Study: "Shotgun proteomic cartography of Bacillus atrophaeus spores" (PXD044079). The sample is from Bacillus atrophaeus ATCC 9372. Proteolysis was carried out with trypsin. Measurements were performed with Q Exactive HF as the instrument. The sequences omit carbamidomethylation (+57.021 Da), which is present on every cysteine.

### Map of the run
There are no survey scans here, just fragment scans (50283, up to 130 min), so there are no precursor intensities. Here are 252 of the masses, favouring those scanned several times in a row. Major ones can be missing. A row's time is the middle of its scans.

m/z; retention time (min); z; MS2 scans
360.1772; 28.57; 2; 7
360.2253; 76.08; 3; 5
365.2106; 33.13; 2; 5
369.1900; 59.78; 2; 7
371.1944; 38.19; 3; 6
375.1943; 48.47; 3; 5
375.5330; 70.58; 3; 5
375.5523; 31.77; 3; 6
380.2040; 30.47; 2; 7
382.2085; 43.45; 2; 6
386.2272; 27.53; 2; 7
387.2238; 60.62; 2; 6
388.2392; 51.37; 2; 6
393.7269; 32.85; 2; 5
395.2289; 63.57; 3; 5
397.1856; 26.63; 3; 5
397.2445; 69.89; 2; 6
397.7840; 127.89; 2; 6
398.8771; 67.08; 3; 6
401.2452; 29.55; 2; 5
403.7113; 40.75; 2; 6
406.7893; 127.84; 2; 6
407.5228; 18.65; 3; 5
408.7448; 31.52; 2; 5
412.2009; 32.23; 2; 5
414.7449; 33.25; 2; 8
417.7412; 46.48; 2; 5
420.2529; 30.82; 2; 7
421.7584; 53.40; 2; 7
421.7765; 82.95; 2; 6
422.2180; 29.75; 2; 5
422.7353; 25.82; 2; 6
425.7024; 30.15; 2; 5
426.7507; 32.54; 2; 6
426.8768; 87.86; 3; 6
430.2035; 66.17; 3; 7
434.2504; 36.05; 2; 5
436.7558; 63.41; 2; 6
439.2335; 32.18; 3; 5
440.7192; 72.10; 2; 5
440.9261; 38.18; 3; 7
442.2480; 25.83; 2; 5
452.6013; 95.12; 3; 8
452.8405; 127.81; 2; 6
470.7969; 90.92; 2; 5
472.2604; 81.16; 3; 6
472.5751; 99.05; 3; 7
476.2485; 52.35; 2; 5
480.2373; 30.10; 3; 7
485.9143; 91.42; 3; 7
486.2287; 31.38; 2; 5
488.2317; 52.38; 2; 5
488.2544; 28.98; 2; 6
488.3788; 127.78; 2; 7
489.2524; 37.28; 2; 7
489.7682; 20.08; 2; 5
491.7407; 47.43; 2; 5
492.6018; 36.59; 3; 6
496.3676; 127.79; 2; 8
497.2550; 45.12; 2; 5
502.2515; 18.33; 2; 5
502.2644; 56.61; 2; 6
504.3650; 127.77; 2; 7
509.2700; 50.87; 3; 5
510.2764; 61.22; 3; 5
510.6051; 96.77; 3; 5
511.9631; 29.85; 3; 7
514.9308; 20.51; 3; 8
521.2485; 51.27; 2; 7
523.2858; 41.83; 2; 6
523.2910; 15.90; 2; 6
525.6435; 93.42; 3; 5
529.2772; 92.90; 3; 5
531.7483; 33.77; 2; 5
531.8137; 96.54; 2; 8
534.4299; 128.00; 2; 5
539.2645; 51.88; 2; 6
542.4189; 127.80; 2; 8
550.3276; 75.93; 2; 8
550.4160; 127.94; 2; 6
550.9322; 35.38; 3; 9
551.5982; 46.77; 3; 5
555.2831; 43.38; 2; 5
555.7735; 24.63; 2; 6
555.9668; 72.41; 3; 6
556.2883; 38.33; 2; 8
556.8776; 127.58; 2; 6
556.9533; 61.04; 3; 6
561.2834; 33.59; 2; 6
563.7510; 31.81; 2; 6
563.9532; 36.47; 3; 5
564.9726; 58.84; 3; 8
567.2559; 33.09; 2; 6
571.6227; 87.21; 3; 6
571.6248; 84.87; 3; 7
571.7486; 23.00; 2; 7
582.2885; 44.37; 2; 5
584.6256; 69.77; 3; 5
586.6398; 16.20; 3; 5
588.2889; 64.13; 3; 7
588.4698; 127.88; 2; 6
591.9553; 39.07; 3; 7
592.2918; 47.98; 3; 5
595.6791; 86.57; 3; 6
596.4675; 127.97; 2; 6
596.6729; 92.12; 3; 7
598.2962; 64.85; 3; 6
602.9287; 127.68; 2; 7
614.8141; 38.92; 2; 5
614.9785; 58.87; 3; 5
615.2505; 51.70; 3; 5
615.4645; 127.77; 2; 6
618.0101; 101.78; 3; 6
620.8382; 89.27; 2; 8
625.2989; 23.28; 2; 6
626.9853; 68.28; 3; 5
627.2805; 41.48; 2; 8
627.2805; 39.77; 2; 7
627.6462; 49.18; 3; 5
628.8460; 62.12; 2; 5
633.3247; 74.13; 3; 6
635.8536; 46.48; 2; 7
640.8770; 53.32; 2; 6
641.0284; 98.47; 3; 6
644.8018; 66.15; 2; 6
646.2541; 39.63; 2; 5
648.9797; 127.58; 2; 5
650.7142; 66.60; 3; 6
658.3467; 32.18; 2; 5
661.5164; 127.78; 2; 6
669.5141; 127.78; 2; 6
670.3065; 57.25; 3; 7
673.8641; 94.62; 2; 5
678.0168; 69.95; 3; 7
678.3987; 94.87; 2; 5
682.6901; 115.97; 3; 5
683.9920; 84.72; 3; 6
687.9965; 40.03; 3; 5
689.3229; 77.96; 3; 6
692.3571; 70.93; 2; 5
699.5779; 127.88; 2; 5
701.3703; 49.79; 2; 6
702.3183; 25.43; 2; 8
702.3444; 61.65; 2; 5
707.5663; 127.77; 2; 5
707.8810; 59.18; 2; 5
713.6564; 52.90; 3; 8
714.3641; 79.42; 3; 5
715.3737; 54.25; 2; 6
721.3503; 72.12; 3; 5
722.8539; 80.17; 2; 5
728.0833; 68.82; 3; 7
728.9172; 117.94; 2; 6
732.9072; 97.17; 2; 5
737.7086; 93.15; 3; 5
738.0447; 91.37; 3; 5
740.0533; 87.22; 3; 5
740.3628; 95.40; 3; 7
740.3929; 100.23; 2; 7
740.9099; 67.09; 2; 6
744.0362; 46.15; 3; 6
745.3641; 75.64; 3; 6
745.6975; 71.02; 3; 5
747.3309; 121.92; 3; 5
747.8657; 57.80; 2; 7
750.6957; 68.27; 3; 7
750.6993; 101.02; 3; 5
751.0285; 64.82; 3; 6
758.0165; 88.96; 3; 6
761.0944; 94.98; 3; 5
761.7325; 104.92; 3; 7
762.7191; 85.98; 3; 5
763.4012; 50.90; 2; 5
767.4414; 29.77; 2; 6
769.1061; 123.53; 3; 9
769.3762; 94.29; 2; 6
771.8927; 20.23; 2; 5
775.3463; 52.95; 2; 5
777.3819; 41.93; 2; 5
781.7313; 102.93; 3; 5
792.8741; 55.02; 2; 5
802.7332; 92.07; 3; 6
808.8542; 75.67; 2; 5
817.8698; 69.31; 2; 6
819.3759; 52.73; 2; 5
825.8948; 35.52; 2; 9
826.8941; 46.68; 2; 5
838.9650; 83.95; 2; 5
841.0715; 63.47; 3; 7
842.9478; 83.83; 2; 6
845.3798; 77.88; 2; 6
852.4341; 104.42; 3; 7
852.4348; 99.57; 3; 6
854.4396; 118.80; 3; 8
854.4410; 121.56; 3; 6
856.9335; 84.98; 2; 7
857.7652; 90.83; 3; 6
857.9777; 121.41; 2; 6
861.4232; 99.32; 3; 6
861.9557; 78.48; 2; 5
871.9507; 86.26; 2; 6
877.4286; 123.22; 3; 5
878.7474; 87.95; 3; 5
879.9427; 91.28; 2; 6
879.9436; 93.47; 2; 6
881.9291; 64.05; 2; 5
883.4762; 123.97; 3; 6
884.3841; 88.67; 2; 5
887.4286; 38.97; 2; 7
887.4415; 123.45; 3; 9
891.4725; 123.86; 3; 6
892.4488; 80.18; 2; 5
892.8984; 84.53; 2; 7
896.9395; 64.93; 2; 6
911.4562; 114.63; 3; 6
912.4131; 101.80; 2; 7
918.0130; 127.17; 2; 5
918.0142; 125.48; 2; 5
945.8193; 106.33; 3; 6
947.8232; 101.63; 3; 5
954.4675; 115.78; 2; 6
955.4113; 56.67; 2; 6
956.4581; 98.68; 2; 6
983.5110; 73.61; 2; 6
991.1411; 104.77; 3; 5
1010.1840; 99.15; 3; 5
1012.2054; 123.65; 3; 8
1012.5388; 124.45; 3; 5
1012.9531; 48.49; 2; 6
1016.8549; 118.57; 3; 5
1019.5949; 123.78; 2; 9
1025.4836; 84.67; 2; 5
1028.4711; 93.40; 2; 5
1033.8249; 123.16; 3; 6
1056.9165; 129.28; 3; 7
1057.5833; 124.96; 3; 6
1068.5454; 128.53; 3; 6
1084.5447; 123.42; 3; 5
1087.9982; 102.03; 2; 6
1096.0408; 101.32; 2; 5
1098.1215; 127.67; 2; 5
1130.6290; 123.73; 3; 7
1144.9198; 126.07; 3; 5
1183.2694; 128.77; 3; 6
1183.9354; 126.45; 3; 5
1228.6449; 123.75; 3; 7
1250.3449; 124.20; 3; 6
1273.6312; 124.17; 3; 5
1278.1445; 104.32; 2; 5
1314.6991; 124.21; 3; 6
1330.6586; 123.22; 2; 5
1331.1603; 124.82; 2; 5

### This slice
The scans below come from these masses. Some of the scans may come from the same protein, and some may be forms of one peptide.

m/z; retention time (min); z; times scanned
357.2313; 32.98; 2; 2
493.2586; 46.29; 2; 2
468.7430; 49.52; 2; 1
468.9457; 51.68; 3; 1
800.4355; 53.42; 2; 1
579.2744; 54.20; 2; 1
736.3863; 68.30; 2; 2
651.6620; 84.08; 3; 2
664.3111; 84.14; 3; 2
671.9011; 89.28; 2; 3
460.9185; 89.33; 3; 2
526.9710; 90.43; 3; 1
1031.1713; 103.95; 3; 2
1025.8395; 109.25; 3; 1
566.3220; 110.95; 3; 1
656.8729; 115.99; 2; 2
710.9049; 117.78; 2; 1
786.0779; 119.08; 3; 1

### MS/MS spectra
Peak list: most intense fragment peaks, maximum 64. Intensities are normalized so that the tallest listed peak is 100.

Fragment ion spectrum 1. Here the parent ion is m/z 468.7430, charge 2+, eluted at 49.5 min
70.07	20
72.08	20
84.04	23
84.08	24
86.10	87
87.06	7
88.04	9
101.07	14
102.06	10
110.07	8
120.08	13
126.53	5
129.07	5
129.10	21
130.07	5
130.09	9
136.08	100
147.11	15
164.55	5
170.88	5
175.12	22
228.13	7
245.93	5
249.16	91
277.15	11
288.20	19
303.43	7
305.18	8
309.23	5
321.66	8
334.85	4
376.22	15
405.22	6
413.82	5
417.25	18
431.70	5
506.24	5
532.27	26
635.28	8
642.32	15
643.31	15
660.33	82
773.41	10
Proposed peptide: YIQDELR
How sure: confident
Fragment matches: 175.12 is y1; 288.20 is y2; 417.25 is y3; 532.27 is y4; 660.33 is y5; 773.41 is y6; 277.15 is b2; 642.32 is y5-H2O; 643.31 is y5-NH3; 321.66 is y5-H2O 2+; 249.16 is a2; 84.04 is immonium E-H2O; 86.10 is immonium L/I; 88.04 is immonium D; 101.07 is immonium Q; 102.06 is immonium E; 136.08 is immonium Y

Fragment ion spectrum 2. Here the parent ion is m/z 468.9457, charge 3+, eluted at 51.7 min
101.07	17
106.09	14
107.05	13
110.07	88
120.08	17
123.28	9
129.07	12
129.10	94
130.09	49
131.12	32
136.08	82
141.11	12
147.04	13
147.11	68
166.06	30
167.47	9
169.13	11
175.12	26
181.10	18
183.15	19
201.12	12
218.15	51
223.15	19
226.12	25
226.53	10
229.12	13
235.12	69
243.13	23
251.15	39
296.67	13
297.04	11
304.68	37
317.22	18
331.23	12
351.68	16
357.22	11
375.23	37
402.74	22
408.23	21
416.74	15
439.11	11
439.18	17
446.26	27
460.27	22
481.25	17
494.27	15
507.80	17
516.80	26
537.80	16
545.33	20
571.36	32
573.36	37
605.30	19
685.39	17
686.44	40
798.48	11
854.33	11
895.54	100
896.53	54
Proposed peptide: HLKDPQIIEIAK
How sure: confident
Fragment matches: 147.11 is y1; 218.15 is y2; 331.23 is y3; 460.27 is y4; 573.36 is y5; 686.44 is y6; 251.15 is b2; 494.27 is b4; 416.74 is b7 2+; 537.80 is b9 2+; 129.10 is y1-H2O; 130.09 is y1-NH3; 201.12 is y2-NH3; 351.68 is b6-NH3 2+; 408.23 is b7-NH3 2+; 223.15 is a2; 357.22 is int. LKD; 101.07 is immonium Q; 110.07 is immonium H
Likely co-fragmented peptide: ICPHPINPVTVR (3+), giving 175.12 is y1; 375.23 is y3; 571.36 is y5; 685.39 is y6; 798.48 is y7; 895.54 is y8

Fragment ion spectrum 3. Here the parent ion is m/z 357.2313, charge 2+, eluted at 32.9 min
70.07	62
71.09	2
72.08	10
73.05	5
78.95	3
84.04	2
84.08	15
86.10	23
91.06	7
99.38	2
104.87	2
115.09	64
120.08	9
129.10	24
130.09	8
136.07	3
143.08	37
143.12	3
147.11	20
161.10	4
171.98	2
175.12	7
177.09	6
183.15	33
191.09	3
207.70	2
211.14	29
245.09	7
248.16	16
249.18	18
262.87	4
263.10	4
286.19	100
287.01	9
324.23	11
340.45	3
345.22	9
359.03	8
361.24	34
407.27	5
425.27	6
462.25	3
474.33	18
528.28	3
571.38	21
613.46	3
Proposed peptide: AAPILTK
How sure: confident
Fragment matches: 147.11 is y1; 248.16 is y2; 361.24 is y3; 474.33 is y4; 571.38 is y5; 286.19 is y5 2+; 143.08 is b2; 129.10 is y1-H2O; 130.09 is y1-NH3; 115.09 is a2; 183.15 is int. PI-CO; 211.14 is int. PI; 324.23 is int. PIL; 425.27 is int. PILT; 70.07 is immonium P; 84.08 is immonium K-NH3; 86.10 is immonium L/I

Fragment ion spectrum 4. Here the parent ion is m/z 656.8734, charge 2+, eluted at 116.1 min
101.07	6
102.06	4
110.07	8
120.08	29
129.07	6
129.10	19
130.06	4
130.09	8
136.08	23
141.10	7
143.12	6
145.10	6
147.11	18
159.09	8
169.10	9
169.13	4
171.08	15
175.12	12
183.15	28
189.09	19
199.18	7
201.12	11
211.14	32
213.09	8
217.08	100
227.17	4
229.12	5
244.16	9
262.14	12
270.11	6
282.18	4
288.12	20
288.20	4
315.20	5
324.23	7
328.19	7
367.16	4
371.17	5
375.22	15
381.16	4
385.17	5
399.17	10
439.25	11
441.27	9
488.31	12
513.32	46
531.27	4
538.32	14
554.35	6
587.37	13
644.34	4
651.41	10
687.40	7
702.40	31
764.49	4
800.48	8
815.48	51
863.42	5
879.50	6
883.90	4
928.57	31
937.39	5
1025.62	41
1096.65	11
Proposed peptide: TDAPLIDVILDK
How sure: confident
Fragment matches: 147.11 is y1; 262.14 is y2; 375.22 is y3; 488.31 is y4; 587.37 is y5; 702.40 is y6; 815.48 is y7; 928.57 is y8; 1025.62 is y9; 513.32 is y9 2+; 1096.65 is y10; 217.08 is b2; 288.12 is b3; 385.17 is b4; 129.10 is y1-H2O; 130.09 is y1-NH3; 270.11 is b3-H2O; 367.16 is b4-H2O; 189.09 is a2; 141.10 is int. AP-CO; 169.10 is int. AP; 183.15 is int. PL-CO; 199.18 is int. LI-CO; 201.12 is int. ID-CO; 211.14 is int. PL; 227.17 is int. LI; 229.12 is int. ID; 282.18 is int. APL; 324.23 is int. PLI; 328.19 is int. IDV; 439.25 is int. PLID; 441.27 is int. LIDV; 538.32 is int. PLIDV; 651.41 is int. PLIDVI

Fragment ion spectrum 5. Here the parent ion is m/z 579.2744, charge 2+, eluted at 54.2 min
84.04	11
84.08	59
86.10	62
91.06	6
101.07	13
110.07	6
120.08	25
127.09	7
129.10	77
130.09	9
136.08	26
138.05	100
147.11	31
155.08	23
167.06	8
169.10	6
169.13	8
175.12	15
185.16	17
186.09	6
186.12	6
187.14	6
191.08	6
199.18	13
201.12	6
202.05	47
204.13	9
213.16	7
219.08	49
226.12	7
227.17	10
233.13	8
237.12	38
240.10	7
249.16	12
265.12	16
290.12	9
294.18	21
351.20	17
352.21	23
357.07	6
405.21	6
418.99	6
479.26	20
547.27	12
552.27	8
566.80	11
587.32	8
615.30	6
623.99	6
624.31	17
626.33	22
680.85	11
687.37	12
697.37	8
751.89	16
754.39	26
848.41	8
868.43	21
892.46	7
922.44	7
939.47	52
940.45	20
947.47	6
Proposed peptide: AM[Oxidation]ANGAFGQFK
How sure: confident
Fragment matches: 147.11 is y1; 294.18 is y2; 479.26 is y4; 626.33 is y5; 697.37 is y6; 754.39 is y7; 868.43 is y8; 939.47 is y9; 219.08 is b2; 290.12 is b3; 129.10 is y1-H2O; 130.09 is y1-NH3; 405.21 is y3-NH3; 922.44 is y9-NH3; 155.08 is b2-CH4SO; 226.12 is b3-CH4SO; 191.08 is a2; 547.27 is precursor-CH4SO 2+; 84.04 is immonium Q-NH3; 84.08 is immonium K-NH3; 101.07 is immonium Q; 120.08 is immonium F

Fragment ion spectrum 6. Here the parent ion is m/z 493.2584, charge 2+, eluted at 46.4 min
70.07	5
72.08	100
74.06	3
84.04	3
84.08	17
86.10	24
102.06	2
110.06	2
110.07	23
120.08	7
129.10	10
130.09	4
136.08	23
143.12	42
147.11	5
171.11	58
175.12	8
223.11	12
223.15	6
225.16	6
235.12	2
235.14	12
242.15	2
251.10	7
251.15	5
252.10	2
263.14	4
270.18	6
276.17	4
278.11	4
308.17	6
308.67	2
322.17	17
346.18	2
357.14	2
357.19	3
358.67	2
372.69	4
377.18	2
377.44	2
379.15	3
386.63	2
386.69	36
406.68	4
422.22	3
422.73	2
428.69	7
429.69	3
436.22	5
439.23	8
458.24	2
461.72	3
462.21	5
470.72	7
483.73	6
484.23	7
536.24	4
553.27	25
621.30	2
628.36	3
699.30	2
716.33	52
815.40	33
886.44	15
Proposed peptide: VAVYNYTR
How sure: confident
Fragment matches: 175.12 is y1; 276.17 is y2; 439.23 is y3; 553.27 is y4; 716.33 is y5; 358.67 is y5 2+; 815.40 is y6; 886.44 is y7; 171.11 is b2; 270.18 is b3; 536.24 is y4-NH3; 699.30 is y5-NH3; 143.12 is a2; 235.14 is int. VY-CO; 263.14 is int. VY; 278.11 is int. YN; 377.18 is int. VYN; 72.08 is immonium V; 74.06 is immonium T; 136.08 is immonium Y

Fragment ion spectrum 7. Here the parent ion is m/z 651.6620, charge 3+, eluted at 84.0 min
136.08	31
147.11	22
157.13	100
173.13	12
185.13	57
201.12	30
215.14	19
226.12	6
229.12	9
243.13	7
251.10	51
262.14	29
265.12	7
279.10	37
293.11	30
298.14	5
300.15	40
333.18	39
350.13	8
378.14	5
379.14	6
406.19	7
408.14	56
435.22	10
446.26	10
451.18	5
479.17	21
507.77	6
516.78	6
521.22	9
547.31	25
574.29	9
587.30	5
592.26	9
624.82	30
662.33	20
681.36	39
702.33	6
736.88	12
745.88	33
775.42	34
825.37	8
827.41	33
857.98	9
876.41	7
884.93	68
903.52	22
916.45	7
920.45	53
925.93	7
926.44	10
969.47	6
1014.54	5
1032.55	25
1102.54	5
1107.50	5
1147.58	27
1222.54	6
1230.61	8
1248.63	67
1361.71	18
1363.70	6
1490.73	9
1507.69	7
Proposed peptide: LADYEITDEKLDTIADK
How sure: confident
Fragment matches: 147.11 is y1; 262.14 is y2; 333.18 is y3; 446.26 is y4; 547.31 is y5; 662.33 is y6; 775.42 is y7; 903.52 is y8; 1032.55 is y9; 516.78 is y9 2+; 1147.58 is y10; 574.29 is y10 2+; 1248.63 is y11; 624.82 is y11 2+; 1361.71 is y12; 681.36 is y12 2+; 745.88 is y13 2+; 827.41 is y14 2+; 884.93 is y15 2+; 920.45 is y16 2+; 185.13 is b2; 300.15 is b3; 592.26 is b5; 1014.54 is y9-H2O; 507.77 is y9-H2O 2+; 1230.61 is y11-H2O; 736.88 is y13-H2O 2+; 876.41 is y15-NH3 2+; 157.13 is a2; 201.12 is int. LD-CO; 215.14 is int. IT; 229.12 is int. LD; 243.13 is int. EI; 251.10 is int. DY-CO; 265.12 is int. YE-CO; 279.10 is int. DY; 293.11 is int. YE; 350.13 is int. ADY; 406.19 is int. YEI; 408.14 is int. DYE; 479.17 is int. ADYE; 521.22 is int. DYEI; 136.08 is immonium Y

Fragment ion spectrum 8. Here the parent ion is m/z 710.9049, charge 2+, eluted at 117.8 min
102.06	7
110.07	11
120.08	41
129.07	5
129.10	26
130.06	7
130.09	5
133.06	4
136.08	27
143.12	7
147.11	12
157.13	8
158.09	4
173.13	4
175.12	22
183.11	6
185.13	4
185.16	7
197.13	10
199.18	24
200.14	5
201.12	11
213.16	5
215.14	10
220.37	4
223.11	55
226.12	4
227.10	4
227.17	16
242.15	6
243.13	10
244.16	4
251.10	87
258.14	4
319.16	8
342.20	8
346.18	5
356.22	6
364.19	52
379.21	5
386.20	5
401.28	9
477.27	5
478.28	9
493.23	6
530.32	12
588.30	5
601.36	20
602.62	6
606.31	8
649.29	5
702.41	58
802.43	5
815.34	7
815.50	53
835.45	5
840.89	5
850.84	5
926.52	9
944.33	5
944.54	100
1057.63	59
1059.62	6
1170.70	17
Proposed peptide: SYLIEITAEILR
How sure: confident
Fragment matches: 175.12 is y1; 401.28 is y3; 530.32 is y4; 601.36 is y5; 702.41 is y6; 815.50 is y7; 944.54 is y8; 1057.63 is y9; 1170.70 is y10; 251.10 is b2; 364.19 is b3; 477.27 is b4; 606.31 is b5; 158.09 is y1-NH3; 926.52 is y8-H2O; 346.18 is b3-H2O; 588.30 is b5-H2O; 802.43 is b7-H2O; 223.11 is a2; 197.13 is int. IT-H2O; 199.18 is int. LI-CO; 215.14 is int. IT; 227.17 is int. LI; 243.13 is int. IE; 356.22 is int. LIE; 102.06 is immonium E; 136.08 is immonium Y

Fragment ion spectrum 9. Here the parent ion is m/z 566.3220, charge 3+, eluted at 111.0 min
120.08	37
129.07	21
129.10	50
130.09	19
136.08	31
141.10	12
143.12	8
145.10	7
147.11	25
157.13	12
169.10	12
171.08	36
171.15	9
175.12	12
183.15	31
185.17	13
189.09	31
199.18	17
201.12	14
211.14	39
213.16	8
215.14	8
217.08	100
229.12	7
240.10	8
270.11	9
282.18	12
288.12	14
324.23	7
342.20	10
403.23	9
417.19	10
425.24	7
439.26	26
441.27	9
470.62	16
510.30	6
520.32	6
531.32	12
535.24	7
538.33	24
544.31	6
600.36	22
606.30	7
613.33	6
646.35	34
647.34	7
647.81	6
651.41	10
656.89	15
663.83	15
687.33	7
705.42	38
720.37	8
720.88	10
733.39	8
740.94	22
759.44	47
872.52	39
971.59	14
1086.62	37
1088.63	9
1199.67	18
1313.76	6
Relative to scan 4, this peptide measures about 384.21 Da heavier. Shared peaks include scan 4's b2, b3 and y1. Shifted by that mass: that scan's y2 to 646.35 (y6 here), y3 to 759.44 (y7 here), y4 to 872.52 (y8 here), y5 to 971.59 (y9 here), y6 to 1086.62 (y10 here).
Proposed peptide: TDAPLIDVILDKAGQK
How sure: confident
Fragment matches: 147.11 is y1; 403.23 is y4; 531.32 is y5; 646.35 is y6; 759.44 is y7; 872.52 is y8; 971.59 is y9; 1086.62 is y10; 600.36 is y11 2+; 656.89 is y12 2+; 705.42 is y13 2+; 470.62 is y13 3+; 740.94 is y14 2+; 217.08 is b2; 288.12 is b3; 129.10 is y1-H2O; 130.09 is y1-NH3; 270.11 is b3-H2O; 189.09 is a2; 129.07 is int. AG; 141.10 is int. AP-CO; 169.10 is int. AP; 183.15 is int. PL-CO; 185.17 is int. VI-CO; 201.12 is int. ID-CO; 211.14 is int. PL; 213.16 is int. VI; 229.12 is int. ID; 282.18 is int. APL; 324.23 is int. PLI; 342.20 is int. LID; 439.26 is int. PLID; 441.27 is int. LIDV; 651.41 is int. PLIDVI

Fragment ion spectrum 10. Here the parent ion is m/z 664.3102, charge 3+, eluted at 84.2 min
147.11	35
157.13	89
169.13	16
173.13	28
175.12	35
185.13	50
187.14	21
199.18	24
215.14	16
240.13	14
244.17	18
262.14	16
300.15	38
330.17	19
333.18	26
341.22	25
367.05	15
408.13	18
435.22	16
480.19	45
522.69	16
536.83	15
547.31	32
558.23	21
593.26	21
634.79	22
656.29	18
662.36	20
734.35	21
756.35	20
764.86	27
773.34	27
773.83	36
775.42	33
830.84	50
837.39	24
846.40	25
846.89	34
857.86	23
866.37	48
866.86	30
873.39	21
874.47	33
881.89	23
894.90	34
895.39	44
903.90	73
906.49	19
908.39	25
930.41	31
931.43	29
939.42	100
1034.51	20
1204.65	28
Compared with scan 7, this peptide measures about 37.94 Da heavier. Shared peaks include that scan's b2, b3, y1, y2, y3, y5 and y7. Moved by the same mass, divided by the ion's charge: that scan's y13 2+ to 764.86, y14 2+ to 846.40, y15 2+ to 903.90, y16 2+ to 939.42.
Proposed peptide: LADYEITDEKLDTIADK with a calcium ion in place of two protons (+37.947 Da) (unlocalised)
How sure: probable
Fragment matches: 147.11 is y1; 262.14 is y2; 333.18 is y3; 547.31 is y5; 775.42 is y7; 764.86 is y13 2+; 846.40 is y14 2+; 903.90 is y15 2+; 939.42 is y16 2+; 185.13 is b2; 300.15 is b3; 773.34 is b13 2+; 756.35 is y13-NH3 2+; 837.39 is y14-H2O 2+; 894.90 is y15-H2O 2+; 895.39 is y15-NH3 2+; 930.41 is y16-H2O 2+; 656.29 is b11-H2O 2+; 157.13 is a2; 187.14 is int. IT-CO; 215.14 is int. IT; 330.17 is int. ITD

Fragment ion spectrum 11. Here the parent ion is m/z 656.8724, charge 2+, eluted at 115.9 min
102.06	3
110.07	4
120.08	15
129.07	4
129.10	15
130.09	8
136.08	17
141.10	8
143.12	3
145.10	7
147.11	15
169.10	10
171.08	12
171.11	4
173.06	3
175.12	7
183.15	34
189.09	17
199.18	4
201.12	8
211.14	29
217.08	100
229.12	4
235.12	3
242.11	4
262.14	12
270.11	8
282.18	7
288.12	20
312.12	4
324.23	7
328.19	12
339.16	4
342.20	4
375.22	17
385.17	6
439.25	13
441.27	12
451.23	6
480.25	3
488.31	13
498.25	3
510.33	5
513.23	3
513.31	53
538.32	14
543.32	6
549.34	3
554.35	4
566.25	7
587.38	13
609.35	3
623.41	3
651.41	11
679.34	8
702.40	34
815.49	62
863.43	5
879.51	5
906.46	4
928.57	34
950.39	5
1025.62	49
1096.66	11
Same precursor as scan 4 and at about the same time. The peaks in common include that scan's y4, y5, y6, y7, y8, y9, y9 2+ and y10.
Proposed peptide: TDAPLIDVILDK
How sure: confident
Fragment matches: 147.11 is y1; 262.14 is y2; 375.22 is y3; 488.31 is y4; 587.38 is y5; 702.40 is y6; 815.49 is y7; 928.57 is y8; 1025.62 is y9; 513.31 is y9 2+; 1096.66 is y10; 217.08 is b2; 288.12 is b3; 385.17 is b4; 498.25 is b5; 129.10 is y1-H2O; 130.09 is y1-NH3; 270.11 is b3-H2O; 480.25 is b5-H2O; 189.09 is a2; 141.10 is int. AP-CO; 169.10 is int. AP; 183.15 is int. PL-CO; 201.12 is int. ID-CO; 211.14 is int. PL; 229.12 is int. ID; 282.18 is int. APL; 324.23 is int. PLI; 328.19 is int. IDV; 342.20 is int. LID; 439.25 is int. PLID; 441.27 is int. LIDV; 538.32 is int. PLIDV

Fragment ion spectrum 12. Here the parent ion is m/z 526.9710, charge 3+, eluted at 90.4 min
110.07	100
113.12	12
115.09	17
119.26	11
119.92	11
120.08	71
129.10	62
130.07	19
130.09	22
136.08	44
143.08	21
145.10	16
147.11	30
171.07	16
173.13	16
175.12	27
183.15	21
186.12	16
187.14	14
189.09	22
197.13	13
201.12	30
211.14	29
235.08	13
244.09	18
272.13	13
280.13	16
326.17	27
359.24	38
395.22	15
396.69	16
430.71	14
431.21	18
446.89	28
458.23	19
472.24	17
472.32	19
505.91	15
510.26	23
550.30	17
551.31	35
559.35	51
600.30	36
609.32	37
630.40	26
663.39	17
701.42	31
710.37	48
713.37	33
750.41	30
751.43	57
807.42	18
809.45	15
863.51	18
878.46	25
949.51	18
Proposed peptide: AEGIHLSVAAASIIAR
How sure: probable
Fragment matches: 175.12 is y1; 359.24 is y3; 472.32 is y4; 559.35 is y5; 630.40 is y6; 701.42 is y7; 807.42 is b8; 878.46 is b9; 949.51 is b10; 395.22 is b8-H2O 2+; 110.07 is immonium H
Likely co-fragmented peptide: NKEDILISLFKEK (3+), giving 147.11 is y1; 551.31 is y4; 600.30 is b5; 713.37 is b6; 751.43 is y6

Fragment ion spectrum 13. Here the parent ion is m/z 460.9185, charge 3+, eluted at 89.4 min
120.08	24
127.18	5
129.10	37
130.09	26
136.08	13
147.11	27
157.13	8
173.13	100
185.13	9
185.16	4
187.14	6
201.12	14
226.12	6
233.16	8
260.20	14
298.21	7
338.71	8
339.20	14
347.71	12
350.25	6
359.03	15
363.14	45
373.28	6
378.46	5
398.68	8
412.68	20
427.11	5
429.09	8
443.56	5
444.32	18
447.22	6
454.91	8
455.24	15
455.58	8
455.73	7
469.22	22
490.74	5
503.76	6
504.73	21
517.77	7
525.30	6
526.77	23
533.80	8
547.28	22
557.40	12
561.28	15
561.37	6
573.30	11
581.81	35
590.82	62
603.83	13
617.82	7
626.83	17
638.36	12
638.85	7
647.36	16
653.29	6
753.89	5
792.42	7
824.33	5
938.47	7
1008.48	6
Proposed peptide: SLNKEDVLAILK with a calcium ion in place of two protons (+37.947 Da) (unlocalised)
How sure: probable
Fragment matches: 147.11 is y1; 260.20 is y2; 373.28 is y3; 187.14 is y3 2+; 444.32 is y4; 557.40 is y5; 533.80 is y9 2+; 590.82 is y10 2+; 647.36 is y11 2+; 201.12 is b2; 363.14 is b6 2+; 412.68 is b7 2+; 469.22 is b8 2+; 504.73 is b9 2+; 561.28 is b10 2+; 617.82 is b11 2+; 129.10 is y1-H2O; 130.09 is y1-NH3; 581.81 is y10-H2O 2+; 638.36 is y11-H2O 2+; 638.85 is y11-NH3 2+; 173.13 is a2; 454.91 is precursor-H2O 3+; 455.24 is precursor-NH3 3+; 157.13 is int. LA-CO; 185.13 is int. LA; 298.21 is int. LAI

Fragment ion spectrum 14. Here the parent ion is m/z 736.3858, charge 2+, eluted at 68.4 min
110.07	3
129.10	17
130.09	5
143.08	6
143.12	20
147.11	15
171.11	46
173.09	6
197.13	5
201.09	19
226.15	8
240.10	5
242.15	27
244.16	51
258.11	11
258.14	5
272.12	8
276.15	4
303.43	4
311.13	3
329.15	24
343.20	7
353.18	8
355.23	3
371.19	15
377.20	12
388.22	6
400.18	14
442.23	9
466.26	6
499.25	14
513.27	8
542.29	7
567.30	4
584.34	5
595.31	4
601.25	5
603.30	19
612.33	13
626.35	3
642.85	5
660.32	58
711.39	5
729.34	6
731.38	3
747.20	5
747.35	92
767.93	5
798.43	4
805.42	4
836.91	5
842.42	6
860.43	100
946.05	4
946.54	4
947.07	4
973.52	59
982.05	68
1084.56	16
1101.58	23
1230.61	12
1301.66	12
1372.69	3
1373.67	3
Proposed peptide: VAAEQILSGPETEK
How sure: confident
Fragment matches: 147.11 is y1; 276.15 is y2; 377.20 is y3; 603.30 is y5; 660.32 is y6; 747.35 is y7; 860.43 is y8; 973.52 is y9; 1101.58 is y10; 1230.61 is y11; 1301.66 is y12; 1372.69 is y13; 171.11 is b2; 242.15 is b3; 371.19 is b4; 499.25 is b5; 612.33 is b6; 129.10 is y1-H2O; 130.09 is y1-NH3; 258.14 is y2-H2O; 729.34 is y7-H2O; 842.42 is y8-H2O; 1084.56 is y10-NH3; 542.29 is y10-H2O 2+; 353.18 is b4-H2O; 595.31 is b6-NH3; 143.12 is a2; 343.20 is a4; 584.34 is a6; 143.08 is int. AA; 173.09 is int. AE-CO; 201.09 is int. AE; 240.10 is int. EQ-H2O; 258.11 is int. EQ; 272.12 is int. AAE; 311.13 is int. AEQ-H2O; 329.15 is int. AEQ; 355.23 is int. QIL; 400.18 is int. AAEQ; 442.23 is int. AEQI

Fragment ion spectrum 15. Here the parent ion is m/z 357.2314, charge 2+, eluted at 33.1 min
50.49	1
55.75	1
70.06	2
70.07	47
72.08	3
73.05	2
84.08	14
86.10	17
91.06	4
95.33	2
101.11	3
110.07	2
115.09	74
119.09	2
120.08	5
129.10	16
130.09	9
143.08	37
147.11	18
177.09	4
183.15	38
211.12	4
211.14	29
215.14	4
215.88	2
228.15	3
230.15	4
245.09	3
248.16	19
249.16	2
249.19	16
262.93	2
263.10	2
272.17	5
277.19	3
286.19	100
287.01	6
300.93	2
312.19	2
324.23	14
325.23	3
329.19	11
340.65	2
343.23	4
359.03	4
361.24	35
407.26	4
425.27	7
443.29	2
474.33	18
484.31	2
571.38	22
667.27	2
The same precursor as scan 3 and at about the same time. Shared peaks include scan 3's b2, y1, y2, y3, y4, y5 and y5 2+.
Proposed peptide: AAPILTK
How sure: confident
Fragment matches: 147.11 is y1; 248.16 is y2; 361.24 is y3; 474.33 is y4; 571.38 is y5; 286.19 is y5 2+; 143.08 is b2; 129.10 is y1-H2O; 130.09 is y1-NH3; 230.15 is y2-H2O; 343.23 is y3-H2O; 277.19 is y5-H2O 2+; 115.09 is a2; 183.15 is int. PI-CO; 211.14 is int. PI; 215.14 is int. LT; 324.23 is int. PIL; 425.27 is int. PILT; 70.07 is immonium P; 84.08 is immonium K-NH3; 86.10 is immonium L/I; 101.11 is immonium K

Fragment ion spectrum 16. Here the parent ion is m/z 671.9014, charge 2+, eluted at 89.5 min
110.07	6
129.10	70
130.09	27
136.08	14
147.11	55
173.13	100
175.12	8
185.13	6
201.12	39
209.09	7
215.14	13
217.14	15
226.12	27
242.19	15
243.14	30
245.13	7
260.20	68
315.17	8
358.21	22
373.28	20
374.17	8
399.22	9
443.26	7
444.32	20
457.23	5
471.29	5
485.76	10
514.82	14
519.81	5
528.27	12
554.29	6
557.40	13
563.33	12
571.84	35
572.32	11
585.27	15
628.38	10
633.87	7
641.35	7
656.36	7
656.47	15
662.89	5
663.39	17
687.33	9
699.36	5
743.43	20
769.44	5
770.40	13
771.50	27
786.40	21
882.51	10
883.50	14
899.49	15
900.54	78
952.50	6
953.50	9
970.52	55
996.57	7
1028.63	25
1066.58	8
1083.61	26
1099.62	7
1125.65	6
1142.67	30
Relative to scan 13, this peptide measures about 37.95 Da lighter. The peaks in common include scan 13's b2, y1, y2, y3, y4 and y5. Shifted by that mass, divided by the ion's charge: scan 13's b9 2+ to 485.76, y9 2+ to 514.82, y10 2+ to 571.84, y11 2+ to 628.38.
Proposed peptide: SLNKEDVLAILK
How sure: confident
Fragment matches: 147.11 is y1; 260.20 is y2; 373.28 is y3; 444.32 is y4; 557.40 is y5; 656.47 is y6; 771.50 is y7; 900.54 is y8; 1028.63 is y9; 514.82 is y9 2+; 1142.67 is y10; 571.84 is y10 2+; 628.38 is y11 2+; 201.12 is b2; 315.17 is b3; 443.26 is b4; 687.33 is b6; 786.40 is b7; 899.49 is b8; 970.52 is b9; 485.76 is b9 2+; 1083.61 is b10; 129.10 is y1-H2O; 130.09 is y1-NH3; 242.19 is y2-H2O; 1125.65 is y10-NH3; 563.33 is y10-NH3 2+; 554.29 is b5-H2O; 952.50 is b9-H2O; 953.50 is b9-NH3; 1066.58 is b10-NH3; 173.13 is a2; 662.89 is precursor-H2O 2+; 663.39 is precursor-NH3 2+; 185.13 is int. LA; 243.14 is int. NK; 399.22 is int. DVLA; 457.23 is int. EDVL

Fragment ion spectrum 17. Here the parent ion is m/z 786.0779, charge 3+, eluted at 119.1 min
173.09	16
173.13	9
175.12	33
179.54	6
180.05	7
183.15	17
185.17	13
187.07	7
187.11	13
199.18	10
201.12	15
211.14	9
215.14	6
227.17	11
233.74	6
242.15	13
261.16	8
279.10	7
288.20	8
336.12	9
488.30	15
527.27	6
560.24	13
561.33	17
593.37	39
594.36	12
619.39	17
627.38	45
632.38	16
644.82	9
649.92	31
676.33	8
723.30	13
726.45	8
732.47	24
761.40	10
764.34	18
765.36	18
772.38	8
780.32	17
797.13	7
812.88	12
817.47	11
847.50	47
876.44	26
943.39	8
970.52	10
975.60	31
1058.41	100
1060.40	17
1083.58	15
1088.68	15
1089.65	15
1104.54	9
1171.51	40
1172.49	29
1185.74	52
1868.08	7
Proposed peptide: M[Oxidation]TSE[Dehydrated]LYGYDLPLKDIALIFR
How sure: possible
Not ruled out: M[Oxidation]TS[Dehydrated]ELYGYDLPLKDIALIFR (unlikely); M[Oxidation]T[Dehydrated]SELYGYDLPLKDIALIFR (unlikely)
The fragments leave the site open.
Fragment matches (best match): 175.12 is y1; 619.39 is y5; 732.47 is y6; 847.50 is y7; 975.60 is y8; 488.30 is y8 2+; 1088.68 is y9; 1185.74 is y10; 593.37 is y10 2+; 649.92 is y11 2+; 817.47 is y14 2+; 336.12 is b3; 560.24 is b5; 723.30 is b6; 780.32 is b7; 943.39 is b8; 1058.41 is b9; 1171.51 is b10; 812.88 is b14 2+; 183.15 is int. LP-CO; 199.18 is int. LI-CO; 211.14 is int. LP; 227.17 is int. LI; 261.16 is int. IF; 279.10 is int. YD

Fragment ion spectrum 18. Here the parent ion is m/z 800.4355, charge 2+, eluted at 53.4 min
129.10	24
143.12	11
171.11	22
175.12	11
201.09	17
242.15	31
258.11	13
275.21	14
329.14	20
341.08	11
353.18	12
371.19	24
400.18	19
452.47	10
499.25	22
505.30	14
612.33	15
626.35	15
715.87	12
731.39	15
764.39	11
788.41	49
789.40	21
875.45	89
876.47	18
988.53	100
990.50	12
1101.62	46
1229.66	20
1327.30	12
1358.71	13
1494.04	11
Compared with scan 14, the neutral mass is about 128.10 Da heavier. Recurring here: that scan's b2, b3, b4, b5 and b6. Shifted by that mass: scan 14's y1 to 275.21 (y2 here), y3 to 505.30 (y4 here), y5 to 731.39 (y6 here), y6 to 788.41 (y7 here), y7 to 875.45 (y8 here).
Proposed peptide: VAAEQILSGPETEKK
How sure: confident
Fragment matches: 275.21 is y2; 505.30 is y4; 731.39 is y6; 788.41 is y7; 875.45 is y8; 988.53 is y9; 1101.62 is y10; 1229.66 is y11; 1358.71 is y12; 171.11 is b2; 242.15 is b3; 371.19 is b4; 499.25 is b5; 612.33 is b6; 129.10 is y1-H2O; 353.18 is b4-H2O; 143.12 is a2; 201.09 is int. AE; 258.11 is int. EQ; 329.14 is int. AEQ; 400.18 is int. AAEQ

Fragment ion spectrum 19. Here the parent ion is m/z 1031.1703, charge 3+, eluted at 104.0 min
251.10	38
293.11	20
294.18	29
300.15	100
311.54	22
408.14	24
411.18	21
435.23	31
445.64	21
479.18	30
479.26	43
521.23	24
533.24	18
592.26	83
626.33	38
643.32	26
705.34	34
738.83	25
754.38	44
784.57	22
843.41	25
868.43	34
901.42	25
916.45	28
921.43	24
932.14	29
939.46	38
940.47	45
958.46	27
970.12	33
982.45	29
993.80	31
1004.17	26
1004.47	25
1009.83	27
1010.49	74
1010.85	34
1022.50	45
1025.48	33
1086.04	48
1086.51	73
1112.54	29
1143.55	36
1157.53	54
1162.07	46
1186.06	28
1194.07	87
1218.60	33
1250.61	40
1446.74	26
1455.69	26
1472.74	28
Relative to scan 5, this peptide measures about 1933.95 Da heavier. The peaks in common include that scan's y2, y4, y5, y7, y8 and y9.
Proposed peptide: LADYEITDEKLDTIADKAM[Oxidation]ANGAFGQFK
How sure: confident
Fragment matches: 294.18 is y2; 479.26 is y4; 626.33 is y5; 754.38 is y7; 868.43 is y8; 939.46 is y9; 1086.51 is y10; 1157.53 is y11; 643.32 is y12 2+; 843.41 is y16 2+; 1086.04 is y20 2+; 1143.55 is y21 2+; 1194.07 is y22 2+; 1250.61 is y23 2+; 300.15 is b3; 592.26 is b5; 705.34 is b6; 921.43 is b8; 1112.54 is b20 2+; 1022.50 is y10-CH4SO; 1162.07 is y22-CH4SO 2+; 1009.83 is precursor-CH4SO 3+; 1025.48 is precursor-NH3 3+; 293.11 is int. YE; 408.14 is int. DYE

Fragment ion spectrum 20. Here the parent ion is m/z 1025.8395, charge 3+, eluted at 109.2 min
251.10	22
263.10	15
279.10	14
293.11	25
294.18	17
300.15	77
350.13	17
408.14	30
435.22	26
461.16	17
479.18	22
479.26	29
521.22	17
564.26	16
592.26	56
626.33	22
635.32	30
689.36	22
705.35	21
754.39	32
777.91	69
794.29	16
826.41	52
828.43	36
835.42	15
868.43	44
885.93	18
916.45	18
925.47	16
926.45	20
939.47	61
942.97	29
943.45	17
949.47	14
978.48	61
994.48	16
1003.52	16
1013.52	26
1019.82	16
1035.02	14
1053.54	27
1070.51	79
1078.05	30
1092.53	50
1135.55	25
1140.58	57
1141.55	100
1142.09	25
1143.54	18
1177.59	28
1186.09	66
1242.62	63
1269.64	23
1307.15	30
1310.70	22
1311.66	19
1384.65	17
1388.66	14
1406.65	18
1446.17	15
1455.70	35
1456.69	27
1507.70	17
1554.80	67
Relative to scan 19, the neutral mass is about 15.99 Da lighter. The peaks in common include scan 19's b5, b6, y2, y4, y5, y7, y8 and y9. Shifted by that mass, divided by the ion's charge: that scan's y10 to 1070.51, y11 to 1141.55, y12 2+ to 635.32, y16 2+ to 835.42, y20 2+ to 1078.05.
Proposed peptide: LADYEITDEKLDTIADKAMANGAFGQFK
How sure: confident
Fragment matches: 294.18 is y2; 479.26 is y4; 626.33 is y5; 754.39 is y7; 868.43 is y8; 939.47 is y9; 1070.51 is y10; 1141.55 is y11; 1269.64 is y12; 635.32 is y12 2+; 1384.65 is y13; 1455.70 is y14; 835.42 is y16 2+; 949.47 is y18 2+; 1013.52 is y19 2+; 1078.05 is y20 2+; 1135.55 is y21 2+; 1186.09 is y22 2+; 1242.62 is y23 2+; 1307.15 is y24 2+; 1388.66 is y25 2+; 1446.17 is y26 2+; 300.15 is b3; 592.26 is b5; 705.35 is b6; 1406.65 is b12; 1507.70 is b13; 1003.52 is b18 2+; 826.41 is y16-H2O 2+; 994.48 is b18-H2O 2+; 1456.69 is b27-NH3 2+; 564.26 is a5; 1019.82 is precursor-H2O 3+; 251.10 is int. DY-CO; 279.10 is int. DY; 293.11 is int. YE; 350.13 is int. ADY; 408.14 is int. DYE; 479.18 is int. ADYE; 521.22 is int. DYEI

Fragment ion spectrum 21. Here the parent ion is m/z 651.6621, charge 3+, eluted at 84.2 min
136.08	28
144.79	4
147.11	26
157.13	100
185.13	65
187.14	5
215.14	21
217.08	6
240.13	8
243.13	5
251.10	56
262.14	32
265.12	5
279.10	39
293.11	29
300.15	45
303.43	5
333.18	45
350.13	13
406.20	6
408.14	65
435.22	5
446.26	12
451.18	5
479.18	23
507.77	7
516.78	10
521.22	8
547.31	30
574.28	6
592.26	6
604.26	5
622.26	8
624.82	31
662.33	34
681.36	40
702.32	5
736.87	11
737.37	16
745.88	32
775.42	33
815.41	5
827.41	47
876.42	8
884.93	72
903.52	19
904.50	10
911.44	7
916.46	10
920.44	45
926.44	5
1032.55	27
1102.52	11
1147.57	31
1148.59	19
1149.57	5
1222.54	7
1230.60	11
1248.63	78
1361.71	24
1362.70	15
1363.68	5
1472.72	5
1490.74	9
Same precursor as scan 7 and at about the same time. Shared peaks include scan 7's y11, y11 2+, y12, y12 2+, y13 2+, y14 2+, y15 2+ and y16 2+.
Proposed peptide: LADYEITDEKLDTIADK
How sure: confident
Fragment matches: 147.11 is y1; 262.14 is y2; 333.18 is y3; 446.26 is y4; 547.31 is y5; 662.33 is y6; 775.42 is y7; 903.52 is y8; 1032.55 is y9; 516.78 is y9 2+; 1147.57 is y10; 1248.63 is y11; 624.82 is y11 2+; 1361.71 is y12; 681.36 is y12 2+; 1490.74 is y13; 745.88 is y13 2+; 827.41 is y14 2+; 884.93 is y15 2+; 920.44 is y16 2+; 185.13 is b2; 300.15 is b3; 592.26 is b5; 507.77 is y9-H2O 2+; 1230.60 is y11-H2O; 736.87 is y13-H2O 2+; 737.37 is y13-NH3 2+; 876.42 is y15-NH3 2+; 911.44 is y16-H2O 2+; 157.13 is a2; 187.14 is int. IT-CO; 215.14 is int. IT; 217.08 is int. TD; 243.13 is int. EI; 251.10 is int. DY-CO; 265.12 is int. YE-CO; 279.10 is int. DY; 293.11 is int. YE; 350.13 is int. ADY; 406.20 is int. YEI; 408.14 is int. DYE; 479.18 is int. ADYE; 521.22 is int. DYEI; 136.08 is immonium Y

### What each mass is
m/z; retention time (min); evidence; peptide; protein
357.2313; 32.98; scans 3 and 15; AAPILTK; 6-phosphogluconate dehydrogenase, decarboxylating (A0ABN3ZG45)
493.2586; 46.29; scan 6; VAVYNYTR; 6-phosphogluconate dehydrogenase, decarboxylating (A0ABN3ZG45)
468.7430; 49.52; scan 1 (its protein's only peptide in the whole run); YIQDELR; N-acetylmuramoyl-L-alanine amidase (A0ABN3ZIJ2) (rests on one peptide)
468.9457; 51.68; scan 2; HLKDPQIIEIAK; rnhC
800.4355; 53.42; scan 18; VAAEQILSGPETEKK; 6-phosphogluconate dehydrogenase, decarboxylating (A0ABN3ZG45)
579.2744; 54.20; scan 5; AM[Oxidation]ANGAFGQFK; YugJ (A0ABN3ZCA4)
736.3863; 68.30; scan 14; VAAEQILSGPETEK; 6-phosphogluconate dehydrogenase, decarboxylating (A0ABN3ZG45)
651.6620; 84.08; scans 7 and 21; LADYEITDEKLDTIADK; YugJ (A0ABN3ZCA4)
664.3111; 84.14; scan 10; LADYEITDEKLDTIADK, carrying a calcium ion in place of two protons (+37.947 Da) at an undetermined site; YugJ (A0ABN3ZCA4)
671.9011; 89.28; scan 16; SLNKEDVLAILK; YugJ (A0ABN3ZCA4)
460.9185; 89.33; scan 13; SLNKEDVLAILK + a calcium ion in place of two protons (+37.947 Da) (site open); YugJ (A0ABN3ZCA4)
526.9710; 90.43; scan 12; AEGIHLSVAAASIIAR; rnhC
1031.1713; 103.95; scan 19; LADYEITDEKLDTIADKAM[Oxidation]ANGAFGQFK; YugJ (A0ABN3ZCA4)
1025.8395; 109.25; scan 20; LADYEITDEKLDTIADKAMANGAFGQFK; YugJ (A0ABN3ZCA4)
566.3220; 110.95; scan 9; TDAPLIDVILDKAGQK; 6-phosphogluconate dehydrogenase, decarboxylating (A0ABN3ZG45)
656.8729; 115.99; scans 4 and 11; TDAPLIDVILDK; 6-phosphogluconate dehydrogenase, decarboxylating (A0ABN3ZG45)
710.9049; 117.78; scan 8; SYLIEITAEILR; 6-phosphogluconate dehydrogenase, decarboxylating (A0ABN3ZG45)
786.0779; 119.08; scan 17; M[Oxidation]TSE[Dehydrated]LYGYDLPLKDIALIFR (site uncertain); 6-phosphogluconate dehydrogenase, decarboxylating (A0ABN3ZG45)

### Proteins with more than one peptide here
- Scans 2 and 12: 2 peptides of Ribonuclease HIII (rnhC, A0ABM7DWU9). These scans cover residues 137-148 and 234-249 of its 313 residues.
- Scans 3, 4, 6, 8, 9, 11, 14, 15, 17 and 18: 8 peptides of 6-phosphogluconate dehydrogenase, decarboxylating (BATR1942_18025, A0ABN3ZG45). These scans cover residues 28-35, 151-157, 227-238, 244-259, 296-310 and 342-361 of its 467 residues.
- Scans 5, 7, 10, 13, 16, 19, 20 and 21: 4 peptides of YugJ (BATR1942_13530, A0ABN3ZCA4). These scans cover residues 345-384 of its 387 residues.